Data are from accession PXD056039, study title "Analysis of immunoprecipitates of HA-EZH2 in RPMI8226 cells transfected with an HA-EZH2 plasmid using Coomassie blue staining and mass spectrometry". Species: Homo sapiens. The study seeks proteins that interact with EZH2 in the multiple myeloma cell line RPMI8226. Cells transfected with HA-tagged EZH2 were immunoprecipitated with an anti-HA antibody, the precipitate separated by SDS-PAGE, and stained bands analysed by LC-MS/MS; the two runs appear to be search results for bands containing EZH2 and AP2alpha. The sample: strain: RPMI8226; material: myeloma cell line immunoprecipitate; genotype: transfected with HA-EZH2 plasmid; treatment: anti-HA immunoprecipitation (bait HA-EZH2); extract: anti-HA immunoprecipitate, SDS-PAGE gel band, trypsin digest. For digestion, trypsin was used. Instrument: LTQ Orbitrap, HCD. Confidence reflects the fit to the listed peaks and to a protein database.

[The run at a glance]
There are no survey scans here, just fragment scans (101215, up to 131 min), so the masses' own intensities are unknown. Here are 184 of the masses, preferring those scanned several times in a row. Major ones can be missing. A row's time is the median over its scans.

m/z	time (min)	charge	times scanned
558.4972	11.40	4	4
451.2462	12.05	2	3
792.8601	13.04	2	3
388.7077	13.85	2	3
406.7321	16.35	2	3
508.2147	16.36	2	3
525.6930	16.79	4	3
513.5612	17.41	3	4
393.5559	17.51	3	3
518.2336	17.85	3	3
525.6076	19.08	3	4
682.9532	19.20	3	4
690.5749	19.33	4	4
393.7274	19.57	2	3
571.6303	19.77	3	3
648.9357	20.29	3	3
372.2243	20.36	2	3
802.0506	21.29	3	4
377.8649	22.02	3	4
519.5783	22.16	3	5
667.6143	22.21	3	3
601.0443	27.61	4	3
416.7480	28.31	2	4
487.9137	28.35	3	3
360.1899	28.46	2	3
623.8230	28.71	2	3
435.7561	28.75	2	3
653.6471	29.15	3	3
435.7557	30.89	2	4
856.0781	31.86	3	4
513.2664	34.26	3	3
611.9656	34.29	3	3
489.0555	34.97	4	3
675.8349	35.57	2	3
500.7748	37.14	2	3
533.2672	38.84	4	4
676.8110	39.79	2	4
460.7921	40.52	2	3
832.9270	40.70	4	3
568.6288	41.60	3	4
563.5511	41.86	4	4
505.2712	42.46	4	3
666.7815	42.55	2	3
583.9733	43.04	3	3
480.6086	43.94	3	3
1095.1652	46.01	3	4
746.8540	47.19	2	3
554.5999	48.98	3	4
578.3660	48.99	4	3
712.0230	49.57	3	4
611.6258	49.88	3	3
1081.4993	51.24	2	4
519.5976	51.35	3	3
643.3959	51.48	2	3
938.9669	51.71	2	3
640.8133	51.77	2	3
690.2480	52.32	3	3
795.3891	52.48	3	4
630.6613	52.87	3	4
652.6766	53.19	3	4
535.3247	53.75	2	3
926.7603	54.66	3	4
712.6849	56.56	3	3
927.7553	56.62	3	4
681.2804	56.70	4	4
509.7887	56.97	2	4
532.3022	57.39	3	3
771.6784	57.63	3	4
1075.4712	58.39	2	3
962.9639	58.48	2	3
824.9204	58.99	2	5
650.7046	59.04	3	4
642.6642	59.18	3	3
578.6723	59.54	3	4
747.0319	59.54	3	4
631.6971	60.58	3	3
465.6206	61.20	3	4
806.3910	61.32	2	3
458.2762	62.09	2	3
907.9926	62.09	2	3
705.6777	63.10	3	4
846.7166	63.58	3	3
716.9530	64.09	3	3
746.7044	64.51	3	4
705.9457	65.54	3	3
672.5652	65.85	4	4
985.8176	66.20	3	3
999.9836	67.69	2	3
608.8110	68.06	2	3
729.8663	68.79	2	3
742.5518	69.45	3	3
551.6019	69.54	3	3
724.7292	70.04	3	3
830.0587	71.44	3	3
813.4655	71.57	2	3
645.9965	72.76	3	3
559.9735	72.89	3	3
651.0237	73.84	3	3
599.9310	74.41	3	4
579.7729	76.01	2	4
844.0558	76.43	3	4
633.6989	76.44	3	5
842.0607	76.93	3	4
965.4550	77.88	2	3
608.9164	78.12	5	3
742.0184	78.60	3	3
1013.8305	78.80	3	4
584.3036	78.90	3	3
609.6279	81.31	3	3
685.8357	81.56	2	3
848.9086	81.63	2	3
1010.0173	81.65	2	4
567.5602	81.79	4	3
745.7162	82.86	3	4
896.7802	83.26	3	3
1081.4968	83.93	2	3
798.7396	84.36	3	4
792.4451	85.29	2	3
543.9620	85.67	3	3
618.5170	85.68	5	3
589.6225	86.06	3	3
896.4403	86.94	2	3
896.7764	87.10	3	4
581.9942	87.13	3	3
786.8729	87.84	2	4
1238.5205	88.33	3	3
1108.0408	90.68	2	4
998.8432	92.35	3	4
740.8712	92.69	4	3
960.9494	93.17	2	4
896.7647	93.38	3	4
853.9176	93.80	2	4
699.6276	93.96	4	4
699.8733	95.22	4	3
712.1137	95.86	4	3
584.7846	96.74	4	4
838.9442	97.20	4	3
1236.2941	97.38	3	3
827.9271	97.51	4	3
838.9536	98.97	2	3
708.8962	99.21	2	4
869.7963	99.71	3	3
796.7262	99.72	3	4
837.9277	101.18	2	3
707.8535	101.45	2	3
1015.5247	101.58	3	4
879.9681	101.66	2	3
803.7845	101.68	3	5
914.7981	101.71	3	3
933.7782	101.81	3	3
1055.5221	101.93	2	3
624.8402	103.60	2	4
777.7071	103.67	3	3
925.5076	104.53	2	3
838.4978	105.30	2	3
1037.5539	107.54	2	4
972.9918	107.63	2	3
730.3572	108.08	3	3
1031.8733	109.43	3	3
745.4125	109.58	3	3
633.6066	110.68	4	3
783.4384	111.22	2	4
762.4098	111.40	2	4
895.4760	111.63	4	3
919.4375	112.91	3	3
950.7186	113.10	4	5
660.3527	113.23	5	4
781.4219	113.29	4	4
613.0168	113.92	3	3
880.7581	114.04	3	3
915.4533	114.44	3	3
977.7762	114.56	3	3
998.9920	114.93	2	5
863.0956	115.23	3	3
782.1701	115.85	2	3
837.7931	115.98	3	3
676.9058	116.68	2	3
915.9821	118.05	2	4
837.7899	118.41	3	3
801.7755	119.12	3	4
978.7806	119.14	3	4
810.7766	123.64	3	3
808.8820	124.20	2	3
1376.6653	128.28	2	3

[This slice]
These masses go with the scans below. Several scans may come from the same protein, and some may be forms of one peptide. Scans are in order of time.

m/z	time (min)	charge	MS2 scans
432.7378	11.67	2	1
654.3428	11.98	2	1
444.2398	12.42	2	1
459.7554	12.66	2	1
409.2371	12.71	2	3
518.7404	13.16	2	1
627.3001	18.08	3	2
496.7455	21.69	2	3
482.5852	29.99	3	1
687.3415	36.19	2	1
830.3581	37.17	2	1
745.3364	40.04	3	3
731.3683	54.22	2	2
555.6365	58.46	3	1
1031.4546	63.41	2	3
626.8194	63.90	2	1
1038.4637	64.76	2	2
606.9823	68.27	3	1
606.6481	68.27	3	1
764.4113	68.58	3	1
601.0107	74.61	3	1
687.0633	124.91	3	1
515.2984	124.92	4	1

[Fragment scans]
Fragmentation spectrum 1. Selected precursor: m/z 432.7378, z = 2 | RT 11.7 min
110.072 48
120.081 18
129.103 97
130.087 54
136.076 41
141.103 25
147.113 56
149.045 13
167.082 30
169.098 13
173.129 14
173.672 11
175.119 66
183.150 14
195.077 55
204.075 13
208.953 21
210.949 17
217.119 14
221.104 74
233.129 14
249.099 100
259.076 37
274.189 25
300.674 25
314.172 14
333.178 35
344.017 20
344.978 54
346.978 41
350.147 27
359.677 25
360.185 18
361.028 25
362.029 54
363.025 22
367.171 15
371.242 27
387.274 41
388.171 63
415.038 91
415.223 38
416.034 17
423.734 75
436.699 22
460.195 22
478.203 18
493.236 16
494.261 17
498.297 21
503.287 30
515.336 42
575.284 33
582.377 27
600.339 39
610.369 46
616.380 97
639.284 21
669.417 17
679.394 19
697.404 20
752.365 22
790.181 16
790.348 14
Call: [Gln->pyro-Glu]-QHTQIVR
Probability correct: 99%
Also possible: nothing close
Protein: E3 ubiquitin-protein ligase MIB1 (MIB1, Q86YT6)
Ions assigned:
249.099	b(2)
616.380	y(5)
423.734	precursor-H2O^2+
221.104	a(2)
175.119	y(1)
110.072	imm. H
515.336	y(4)
387.274	y(3)
350.147	b(3)
274.189	y(2)
460.195	b(4)-H2O
478.203	b(4)

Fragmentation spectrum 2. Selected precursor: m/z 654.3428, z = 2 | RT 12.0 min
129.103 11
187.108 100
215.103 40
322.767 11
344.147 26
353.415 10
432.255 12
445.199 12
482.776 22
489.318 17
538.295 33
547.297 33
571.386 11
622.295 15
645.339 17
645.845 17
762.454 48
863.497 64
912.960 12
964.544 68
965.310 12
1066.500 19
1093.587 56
Call: DVETTSSVSVKR
Probability correct: 90%
Also possible: nothing close
Protein: BRCA1-A complex subunit RAP80 (UIMC1, Q96RL1)
Ions assigned:
187.108	a(2)
964.544	y(9)
863.497	y(8)
1093.587	y(10)
762.454	y(7)
215.103	b(2)
538.295	y(10)-H2O^2+
547.297	y(10)^2+
344.147	b(3)
482.776	y(9)^2+
489.318	y(4)
645.845	precursor-H2O^2+ 13C
645.339	precursor-H2O^2+
445.199	b(4)
432.255	y(8)^2+

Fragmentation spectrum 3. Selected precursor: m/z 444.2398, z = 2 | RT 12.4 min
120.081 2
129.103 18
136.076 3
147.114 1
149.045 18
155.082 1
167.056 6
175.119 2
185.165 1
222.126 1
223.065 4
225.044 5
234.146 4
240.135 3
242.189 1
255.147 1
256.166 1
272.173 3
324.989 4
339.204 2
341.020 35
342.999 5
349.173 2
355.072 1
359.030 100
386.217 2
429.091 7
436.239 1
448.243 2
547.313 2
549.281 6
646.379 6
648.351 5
Call: [Gln->pyro-Glu]-QKVYNPR
Probability correct: 90%
Also possible: nothing close
Protein: ATP-dependent RNA helicase DHX15 (DHX15, O43143)
Ions assigned:
549.281	y(4)
648.351	y(5)
240.135	b(2)
272.173	y(2)
136.076	imm. Y
386.217	y(3)
339.204	b(3)
175.119	y(1)
222.126	b(2)-H2O
255.147	y(2)-NH3

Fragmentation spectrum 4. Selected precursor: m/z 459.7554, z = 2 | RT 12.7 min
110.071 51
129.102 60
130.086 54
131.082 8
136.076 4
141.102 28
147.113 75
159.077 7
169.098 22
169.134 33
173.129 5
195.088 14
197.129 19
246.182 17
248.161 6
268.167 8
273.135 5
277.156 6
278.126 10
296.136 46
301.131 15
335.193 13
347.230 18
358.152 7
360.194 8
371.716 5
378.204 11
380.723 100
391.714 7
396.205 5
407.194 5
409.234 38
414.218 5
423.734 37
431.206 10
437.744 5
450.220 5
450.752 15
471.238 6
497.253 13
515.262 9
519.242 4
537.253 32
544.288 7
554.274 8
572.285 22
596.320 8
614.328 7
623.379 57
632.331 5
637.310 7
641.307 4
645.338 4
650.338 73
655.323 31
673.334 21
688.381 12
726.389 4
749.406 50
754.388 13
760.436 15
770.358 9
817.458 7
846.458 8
Call: TGHYLTVK
Probability correct: 99%
Also possible: nothing close
Protein: ATP-dependent RNA helicase DHX15 (DHX15, O43143)
Ions assigned:
380.723	y(6)^2+
147.113	y(1)
129.102	y(1)-H2O
623.379	y(5)
130.086	y(1)-NH3
110.071	imm. H
296.136	b(3)
409.234	y(7)^2+
655.323	b(6)-H2O
572.285	b(5)
673.334	b(6)
347.230	y(3)
246.182	y(2)
450.752	precursor-H2O^2+
760.436	y(6)
301.131	HY internal
195.088	GH internal
754.388	b(7)-H2O
378.204	YLT internal
278.126	b(3)-H2O
515.262	HYLT internal
131.082	a(2)
360.194	YLT-H2O internal
554.274	b(5)-H2O
817.458	y(7)
544.288	a(5)
358.152	GHY internal
159.077	b(2)
277.156	YL internal
471.238	GHYL internal
371.716	y(6)-H2O^2+
414.218	HYL internal
273.135	HY-CO internal
136.076	imm. Y
645.338	a(6)

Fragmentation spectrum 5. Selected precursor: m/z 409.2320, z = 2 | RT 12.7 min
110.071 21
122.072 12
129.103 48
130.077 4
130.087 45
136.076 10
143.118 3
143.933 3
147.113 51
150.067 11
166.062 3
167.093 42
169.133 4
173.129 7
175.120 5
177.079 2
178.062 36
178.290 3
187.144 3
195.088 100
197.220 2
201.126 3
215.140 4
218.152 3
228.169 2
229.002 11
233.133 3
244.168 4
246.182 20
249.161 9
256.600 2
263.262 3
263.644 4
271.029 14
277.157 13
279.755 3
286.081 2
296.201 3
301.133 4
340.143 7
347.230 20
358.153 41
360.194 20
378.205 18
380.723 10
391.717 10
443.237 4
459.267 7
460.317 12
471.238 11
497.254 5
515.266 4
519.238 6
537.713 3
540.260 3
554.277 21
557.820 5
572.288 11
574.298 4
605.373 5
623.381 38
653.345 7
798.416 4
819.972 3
Compared with scan 4, the neutral mass is about 101.05 Da lighter. Shared peaks include scan 4's y(1), y(2), y(3), y(5) and y(6)^2+. Moved by the same mass: that scan's b(3) to 195.088 (b(2) here), b(5) to 471.238 (b(4) here), b(6) to 572.288 (b(5) here).
Call: GHYLTVK
Probability correct: 99%
Also possible: nothing close
Protein: ATP-dependent RNA helicase DHX15 (DHX15, O43143)
Ions assigned:
195.088	b(2)
147.113	y(1)
129.103	y(1)-H2O
130.087	y(1)-NH3
167.093	a(2)
358.153	b(3)
623.381	y(5)
554.277	b(5)-H2O
110.071	imm. H
360.194	YLT-H2O internal
347.230	y(3)
246.182	y(2)
378.205	YLT internal
277.157	YL internal
460.317	y(4)
572.288	b(5)
471.238	b(4)
380.723	y(6)^2+
136.076	imm. Y
249.161	YL-CO internal
653.345	b(6)-H2O
173.129	TV-CO internal
340.143	b(3)-H2O
605.373	y(5)-H2O
215.140	LT internal
301.133	HY internal
515.266	HYLT internal
201.126	TV internal
187.144	LT-CO internal
177.079	b(2)-H2O

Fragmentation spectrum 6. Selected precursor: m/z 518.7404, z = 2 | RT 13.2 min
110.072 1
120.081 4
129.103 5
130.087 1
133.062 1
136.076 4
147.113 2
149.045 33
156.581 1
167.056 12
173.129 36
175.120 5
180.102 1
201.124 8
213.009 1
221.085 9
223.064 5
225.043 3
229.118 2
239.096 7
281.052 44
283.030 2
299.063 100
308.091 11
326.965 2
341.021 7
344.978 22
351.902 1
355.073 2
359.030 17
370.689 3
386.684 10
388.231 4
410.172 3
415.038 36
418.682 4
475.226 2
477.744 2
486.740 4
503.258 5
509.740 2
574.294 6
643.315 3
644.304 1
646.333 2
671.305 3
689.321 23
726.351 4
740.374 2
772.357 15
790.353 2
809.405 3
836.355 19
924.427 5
Call: SLM[Oxidation]S[Formyl]ADNVR
Probability correct: 90%
Also possible: nothing close
Protein: ATP-dependent RNA helicase DHX15 (DHX15, O43143)
Ions assigned:
173.129	a(2)
689.321	y(6)
836.355	y(7)
772.357	y(7)-CH4SO
386.684	y(7)-CH4SO^2+
201.124	b(2)
574.294	y(5)
175.120	y(1)
503.258	y(4)
418.682	y(7)^2+
486.740	precursor-CH4SO^2+
388.231	y(3)
410.172	y(7)-NH3^2+
671.305	y(6)-H2O
475.226	y(8)^2+
509.740	precursor-H2O^2+

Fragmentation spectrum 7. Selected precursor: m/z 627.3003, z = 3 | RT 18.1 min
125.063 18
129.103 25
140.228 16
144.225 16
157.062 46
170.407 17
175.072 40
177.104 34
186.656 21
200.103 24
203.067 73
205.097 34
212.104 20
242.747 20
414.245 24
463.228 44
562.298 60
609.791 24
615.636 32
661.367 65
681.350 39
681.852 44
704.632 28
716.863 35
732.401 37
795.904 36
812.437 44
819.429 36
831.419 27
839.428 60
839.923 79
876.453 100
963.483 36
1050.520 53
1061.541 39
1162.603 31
Call: SDSGTAAQTSLDIDKNEK
Probability correct: 90%
Also possible: nothing close
Protein: BRCA1-A complex subunit RAP80 (UIMC1, Q96RL1)
Ions assigned:
839.923	y(16)^2+ 13C
203.067	b(2)
839.428	y(16)^2+
681.852	y(12)^2+ 13C
175.072	a(2)
1061.541	y(9)
681.350	y(12)^2+
795.904	y(15)^2+
716.863	y(13)^2+
1162.603	y(10)
129.103	y(1)-H2O

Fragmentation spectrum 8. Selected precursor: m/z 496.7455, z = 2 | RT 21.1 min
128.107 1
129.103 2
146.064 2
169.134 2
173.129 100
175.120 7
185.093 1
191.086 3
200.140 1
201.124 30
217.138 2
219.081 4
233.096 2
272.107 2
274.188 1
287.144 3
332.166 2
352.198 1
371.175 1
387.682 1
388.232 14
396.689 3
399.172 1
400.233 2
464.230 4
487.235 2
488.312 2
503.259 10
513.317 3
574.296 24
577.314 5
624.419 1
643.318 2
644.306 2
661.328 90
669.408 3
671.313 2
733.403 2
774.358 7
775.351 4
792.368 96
Against scan 6, the neutral mass is about 43.99 Da lighter. Shared peaks include that scan's b(2), y(1), y(3), y(4) and y(5). Shifted by that mass, divided by the ion's charge: scan 6's y(7) to 792.368, y(7)^2+ to 396.689.
Call: SLMSADNVR
Probability correct: 99%
Also possible: nothing close
Protein: ATP-dependent RNA helicase DHX15 (DHX15, O43143)
Ions assigned:
173.129	a(2)
792.368	y(7)
661.328	y(6)
201.124	b(2)
574.296	y(5)
388.232	y(3)
503.259	y(4)
774.358	y(7)-H2O
175.120	y(1)
219.081	MS internal
775.351	y(7)-NH3
191.086	MS-CO internal
396.689	y(7)^2+
643.318	y(6)-H2O
644.306	y(6)-NH3
332.166	b(3)
274.188	y(2)
387.682	y(7)-H2O^2+

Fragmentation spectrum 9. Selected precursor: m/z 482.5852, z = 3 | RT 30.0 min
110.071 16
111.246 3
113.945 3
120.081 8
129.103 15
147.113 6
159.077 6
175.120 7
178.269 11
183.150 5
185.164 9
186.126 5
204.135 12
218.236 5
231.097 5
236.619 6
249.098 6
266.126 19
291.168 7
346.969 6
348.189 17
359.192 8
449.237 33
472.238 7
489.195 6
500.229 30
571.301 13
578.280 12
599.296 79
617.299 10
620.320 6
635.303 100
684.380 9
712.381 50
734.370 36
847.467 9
Call: HQSFVLVGETGSGK
Probability correct: 99%
Also possible: nothing close
Protein: ATP-dependent RNA helicase DHX15 (DHX15, O43143)
Ions assigned:
635.303	y(7)
599.296	b(5)
712.381	b(6)
734.370	y(8)
449.237	y(5)
500.229	b(4)
266.126	b(2)
348.189	y(4)
110.071	imm. H
129.103	y(1)-H2O
571.301	a(5)
578.280	y(6)
204.135	y(2)
120.081	imm. F
291.168	y(3)
147.113	y(1)
159.077	TG internal
249.098	b(2)-NH3
231.097	ET internal
186.126	y(2)-H2O

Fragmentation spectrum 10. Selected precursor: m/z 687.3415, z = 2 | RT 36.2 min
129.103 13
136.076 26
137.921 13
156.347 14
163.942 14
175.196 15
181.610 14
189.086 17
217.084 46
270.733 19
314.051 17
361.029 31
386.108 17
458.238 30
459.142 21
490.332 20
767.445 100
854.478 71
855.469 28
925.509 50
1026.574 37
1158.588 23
Call: SEMTASPLVGPER
Probability correct: 99%
Also possible: nothing close
Protein: Serine/threonine-protein kinase MARK1 (MARK1, Q9P0L2)
Ions assigned:
767.445	y(7)
854.478	y(8)
925.509	y(9)
217.084	b(2)
1026.574	y(10)
458.238	y(4)
189.086	a(2)

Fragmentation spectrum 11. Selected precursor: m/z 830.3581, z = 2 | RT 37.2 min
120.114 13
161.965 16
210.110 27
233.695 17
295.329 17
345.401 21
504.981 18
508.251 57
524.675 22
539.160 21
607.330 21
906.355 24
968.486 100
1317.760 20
Call: SNDM[Oxidation]NNPTYVGFER
Probability correct: 60%
Also possible: nothing close
Protein: DEP domain-containing protein 1A (DEPDC1, Q5TB30), if the peptide is right
Ions assigned:
968.486	y(8)
508.251	y(4)
607.330	y(5)

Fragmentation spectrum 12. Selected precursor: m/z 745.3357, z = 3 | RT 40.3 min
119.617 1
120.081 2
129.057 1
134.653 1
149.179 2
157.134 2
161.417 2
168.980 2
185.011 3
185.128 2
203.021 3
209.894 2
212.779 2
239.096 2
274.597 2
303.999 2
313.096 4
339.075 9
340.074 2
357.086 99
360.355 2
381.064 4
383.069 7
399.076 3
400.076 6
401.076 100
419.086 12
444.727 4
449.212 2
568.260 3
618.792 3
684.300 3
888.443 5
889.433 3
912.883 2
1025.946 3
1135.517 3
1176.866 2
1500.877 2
Call: IAPQYYDM[Oxidation]SNFPQC[Carbamidomethyl]EAKR
Probability correct: 60%
Also possible: nothing close
Protein: ATP-dependent RNA helicase DHX15 (DHX15, O43143), if the peptide is right
Ions assigned:
888.443	y(7)
444.727	y(7)^2+
618.792	y(10)^2+
120.081	imm. F
912.883	y(14)^2+
157.134	a(2)
185.128	b(2)

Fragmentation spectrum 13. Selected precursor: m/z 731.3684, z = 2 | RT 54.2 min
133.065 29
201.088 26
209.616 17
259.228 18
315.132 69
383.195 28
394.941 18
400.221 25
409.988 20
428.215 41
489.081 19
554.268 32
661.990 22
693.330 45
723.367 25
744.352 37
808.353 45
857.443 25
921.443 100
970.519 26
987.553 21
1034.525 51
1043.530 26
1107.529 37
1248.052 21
Call: AENLLLDGDM[Oxidation]NIK
Probability correct: 99%
Also possible: nothing close
Protein: Serine/threonine-protein kinase MARK1 (MARK1, Q9P0L2)
Ions assigned:
921.443	y(8)
315.132	b(3)
1034.525	y(9)
808.353	y(7)
693.330	y(6)
428.215	b(4)
744.352	y(7)-CH4SO
201.088	b(2)
970.519	y(9)-CH4SO
400.221	a(4)
857.443	y(8)-CH4SO

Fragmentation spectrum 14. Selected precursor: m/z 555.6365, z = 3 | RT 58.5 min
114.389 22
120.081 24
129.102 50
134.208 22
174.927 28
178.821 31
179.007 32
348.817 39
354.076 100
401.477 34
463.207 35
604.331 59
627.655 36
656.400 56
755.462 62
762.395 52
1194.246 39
Call: SDLKVIVM[Oxidation]SATLDAGK selected as M+1
Probability correct: 90%
Also possible: nothing close
Protein: ATP-dependent RNA helicase DHX15 (DHX15, O43143)
Ions assigned:
755.462	b(7)
604.331	y(6)
656.400	b(6)
762.395	y(8)
129.102	y(1)-H2O

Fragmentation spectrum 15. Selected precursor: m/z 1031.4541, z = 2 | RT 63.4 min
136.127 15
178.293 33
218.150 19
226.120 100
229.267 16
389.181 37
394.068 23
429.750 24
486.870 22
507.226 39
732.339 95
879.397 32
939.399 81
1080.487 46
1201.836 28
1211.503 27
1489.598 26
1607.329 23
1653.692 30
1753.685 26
Call: IAPQYYDMSNFPQC[Carbamidomethyl]EAK
Probability correct: 99%
Also possible: nothing close
Protein: ATP-dependent RNA helicase DHX15 (DHX15, O43143)
Ions assigned:
226.120	PQ internal
732.339	y(6)
939.399	y(15)^2+
1080.487	y(9)
507.226	y(4)
389.181	PQY internal
879.397	y(7)
1211.503	y(10)
1489.598	y(12)
218.150	y(2)

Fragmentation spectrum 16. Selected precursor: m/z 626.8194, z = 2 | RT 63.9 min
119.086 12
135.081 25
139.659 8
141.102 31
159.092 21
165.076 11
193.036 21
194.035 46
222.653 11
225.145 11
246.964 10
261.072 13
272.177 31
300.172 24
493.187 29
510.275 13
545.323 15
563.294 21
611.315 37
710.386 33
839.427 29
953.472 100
Call: LWNEVTTSFR
Probability correct: 99%
Also possible: nothing close
Protein: DEP domain-containing protein 1A (DEPDC1, Q5TB30)
Ions assigned:
953.472	y(8)
611.315	y(5)
710.386	y(6)
272.177	a(2)
839.427	y(7)
300.172	b(2)
159.092	imm. W
510.275	y(4)

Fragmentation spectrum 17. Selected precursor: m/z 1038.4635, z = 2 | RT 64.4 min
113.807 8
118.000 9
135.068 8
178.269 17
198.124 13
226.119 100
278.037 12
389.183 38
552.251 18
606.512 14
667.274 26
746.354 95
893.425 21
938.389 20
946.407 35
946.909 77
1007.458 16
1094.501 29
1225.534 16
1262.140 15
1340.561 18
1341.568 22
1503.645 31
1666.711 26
Against scan 15, the neutral mass is about 14.02 Da heavier. Moved by the same mass: that scan's y(6) to 746.354, y(7) to 893.425, y(9) to 1094.501, y(10) to 1225.534, y(12) to 1503.645.
Call: IAPQYYDMSNFPQC[Carbamidomethyl]E[Methyl]AK
Probability correct: 85%
Also possible: nothing close
Protein: ATP-dependent RNA helicase DHX15 (DHX15, O43143)
Ions assigned:
226.119	PQ internal
746.354	y(6)
946.909	y(15)^2+ 13C
389.183	PQY internal
946.407	y(15)^2+
1503.645	y(12)
1094.501	y(9)
1666.711	y(13)
667.274	PQYYD internal
1341.568	y(11) 13C
893.425	y(7)
552.251	PQYY internal
1340.561	y(11)
1225.534	y(10)
1007.458	y(8)
198.124	PQ-CO internal

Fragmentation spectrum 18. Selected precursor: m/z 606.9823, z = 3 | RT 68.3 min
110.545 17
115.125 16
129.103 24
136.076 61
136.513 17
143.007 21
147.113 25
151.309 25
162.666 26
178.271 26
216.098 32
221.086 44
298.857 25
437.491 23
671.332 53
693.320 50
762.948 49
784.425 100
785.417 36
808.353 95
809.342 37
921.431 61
Call: DLKAENLLLDGDM[Oxidation]NIK selected as M+1
Probability correct: 90%
Also possible: nothing close
Protein: Serine/threonine-protein kinase MARK1 (MARK1, Q9P0L2)
Ions assigned:
784.425	b(7)
808.353	y(7)
921.431	y(8)
671.332	b(6)
693.320	y(6)
147.113	y(1)
129.103	y(1)-H2O

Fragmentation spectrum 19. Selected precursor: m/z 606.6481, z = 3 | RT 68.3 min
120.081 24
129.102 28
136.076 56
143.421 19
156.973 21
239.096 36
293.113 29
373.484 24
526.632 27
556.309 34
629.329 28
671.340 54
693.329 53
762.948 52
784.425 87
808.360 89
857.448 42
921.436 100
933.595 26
Against scan 13, the neutral mass is about 356.20 Da heavier. Recurring here: scan 13's y(6), y(7) and y(8). Moved by the same mass: that scan's b(3) to 671.340 (b(6) here), b(4) to 784.425 (b(7) here).
Call: DLKAENLLLDGDM[Oxidation]NIK
Probability correct: 90%
Also possible: nothing close
Protein: Serine/threonine-protein kinase MARK1 (MARK1, Q9P0L2)
Ions assigned:
921.436	y(8)
808.360	y(7)
784.425	b(7)
671.340	b(6)
693.329	y(6)
629.329	y(6)-CH4SO
129.102	y(1)-H2O

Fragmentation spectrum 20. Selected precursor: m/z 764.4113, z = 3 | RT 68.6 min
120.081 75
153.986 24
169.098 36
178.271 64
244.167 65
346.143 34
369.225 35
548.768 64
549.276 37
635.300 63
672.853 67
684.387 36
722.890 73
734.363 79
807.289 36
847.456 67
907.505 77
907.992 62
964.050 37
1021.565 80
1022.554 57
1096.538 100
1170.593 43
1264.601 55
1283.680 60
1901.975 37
Call: FTDILVRHQSFVLVGETGSGK selected as M+1
Probability correct: 90%
Also possible: nothing close
Protein: ATP-dependent RNA helicase DHX15 (DHX15, O43143)
Ions assigned:
1021.565	y(19)^2+
734.363	y(8)
907.505	y(17)^2+
120.081	imm. F
847.456	y(9)
672.853	b(11)^2+
635.300	y(7)
964.050	y(18)^2+
346.143	b(3)-H2O

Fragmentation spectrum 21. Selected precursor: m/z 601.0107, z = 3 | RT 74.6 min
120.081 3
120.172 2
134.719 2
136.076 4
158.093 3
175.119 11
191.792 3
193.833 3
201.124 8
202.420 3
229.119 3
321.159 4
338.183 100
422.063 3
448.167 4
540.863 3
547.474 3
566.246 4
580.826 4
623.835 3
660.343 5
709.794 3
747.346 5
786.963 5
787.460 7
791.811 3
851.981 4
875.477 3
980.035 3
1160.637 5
Call: VESLLVTAISKASAQQR
Probability correct: 90%
Also possible: nothing close
Protein: ATP-dependent RNA helicase DHX15 (DHX15, O43143)
Ions assigned:
175.119	y(1)
201.124	a(2)
787.460	y(15)^2+ 13C
786.963	y(15)^2+
1160.637	y(11)
660.343	y(6)
580.826	y(11)^2+
875.477	y(8)
158.093	y(1)-NH3
229.119	b(2)

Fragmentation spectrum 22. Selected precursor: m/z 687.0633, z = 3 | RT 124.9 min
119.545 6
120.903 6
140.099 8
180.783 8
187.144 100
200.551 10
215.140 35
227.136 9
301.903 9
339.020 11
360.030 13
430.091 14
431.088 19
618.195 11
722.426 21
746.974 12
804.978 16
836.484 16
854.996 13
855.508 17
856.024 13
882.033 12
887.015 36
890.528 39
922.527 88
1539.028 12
Call: TLATDILM[Oxidation]GVLKEVVRQR selected as M+1
Probability correct: 60%
Also possible: nothing close
Protein: ATP-dependent RNA helicase DHX15 (DHX15, O43143), if the peptide is right
Ions assigned:
187.144	a(2)
922.527	y(16)^2+
890.528	y(16)-CH4SO^2+
887.015	y(15)^2+
215.140	b(2)
722.426	y(12)^2+
836.484	y(14)^2+

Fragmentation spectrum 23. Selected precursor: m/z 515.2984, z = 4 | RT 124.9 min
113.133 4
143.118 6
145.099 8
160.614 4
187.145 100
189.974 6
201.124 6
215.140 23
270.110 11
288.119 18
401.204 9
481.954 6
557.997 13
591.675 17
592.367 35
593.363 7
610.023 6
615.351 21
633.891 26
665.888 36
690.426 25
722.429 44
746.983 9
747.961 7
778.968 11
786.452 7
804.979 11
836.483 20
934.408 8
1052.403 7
Call: TLATDILM[Oxidation]GVLKEVVRQR
Probability correct: 90%
Also possible: nothing close
Protein: ATP-dependent RNA helicase DHX15 (DHX15, O43143)
Ions assigned:
187.145	a(2)
722.429	y(12)^2+
665.888	y(11)^2+
592.367	y(10)^2+
690.426	y(12)-CH4SO^2+
215.140	b(2)
615.351	y(16)^3+
836.483	y(14)^2+
288.119	ATD internal
591.675	y(15)^3+
557.997	y(14)^3+
270.110	ATD-H2O internal
778.968	y(13)^2+
401.204	LATD internal
786.452	y(6)
481.954	y(12)^3+

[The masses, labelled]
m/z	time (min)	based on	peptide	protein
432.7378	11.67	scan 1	[Gln->pyro-Glu]-QHTQIVR	MIB1
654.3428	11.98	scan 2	DVETTSSVSVKR	UIMC1
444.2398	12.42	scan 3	[Gln->pyro-Glu]-QKVYNPR	DHX15
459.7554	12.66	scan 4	TGHYLTVK	DHX15
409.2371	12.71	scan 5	GHYLTVK	DHX15
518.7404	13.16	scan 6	SLM[Oxidation]S[Formyl]ADNVR	DHX15
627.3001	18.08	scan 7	SDSGTAAQTSLDIDKNEK	UIMC1
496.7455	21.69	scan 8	SLMSADNVR	DHX15
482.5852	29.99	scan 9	HQSFVLVGETGSGK	DHX15
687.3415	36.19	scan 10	SEMTASPLVGPER	MARK1
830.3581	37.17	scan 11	SNDM[Oxidation]NNPTYVGFER (uncertain)	DEPDC1, if the peptide is right
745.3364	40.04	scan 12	IAPQYYDM[Oxidation]SNFPQC[Carbamidomethyl]EAKR (uncertain)	DHX15, if the peptide is right
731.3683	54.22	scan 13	AENLLLDGDM[Oxidation]NIK	MARK1
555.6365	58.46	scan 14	SDLKVIVM[Oxidation]SATLDAGK selected as M+1	DHX15
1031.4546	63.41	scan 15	IAPQYYDMSNFPQC[Carbamidomethyl]EAK	DHX15
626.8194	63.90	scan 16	LWNEVTTSFR	DEPDC1
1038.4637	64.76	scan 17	IAPQYYDMSNFPQC[Carbamidomethyl]E[Methyl]AK	DHX15
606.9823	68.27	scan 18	DLKAENLLLDGDM[Oxidation]NIK selected as M+1	MARK1
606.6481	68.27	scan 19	DLKAENLLLDGDM[Oxidation]NIK	MARK1
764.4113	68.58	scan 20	FTDILVRHQSFVLVGETGSGK selected as M+1	DHX15
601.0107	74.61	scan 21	VESLLVTAISKASAQQR	DHX15
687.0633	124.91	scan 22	TLATDILM[Oxidation]GVLKEVVRQR selected as M+1 (uncertain)	DHX15, if the peptide is right
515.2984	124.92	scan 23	TLATDILM[Oxidation]GVLKEVVRQR	DHX15

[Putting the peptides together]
- Scans 2 and 7: 2 peptides of BRCA1-A complex subunit RAP80 (UIMC1, Q96RL1). These scans cover residues 21-32 and 545-562 of its 719 residues.
- Scans 3, 4, 5, 6, 8, 9, 14, 15, 17, 20, 21 and 23: 10 peptides of ATP-dependent RNA helicase DHX15 (DHX15, O43143). These scans cover residues 146-166, 266-299, 444-450, 453-469, 653-661, 707-714 and 761-777 of its 795 residues. Scans 12 and 22 may belong here too.
- Scans 10, 13, 18 and 19: 3 peptides of Serine/threonine-protein kinase MARK1 (MARK1, Q9P0L2). These scans cover residues 182-197 and 470-482 of its 795 residues.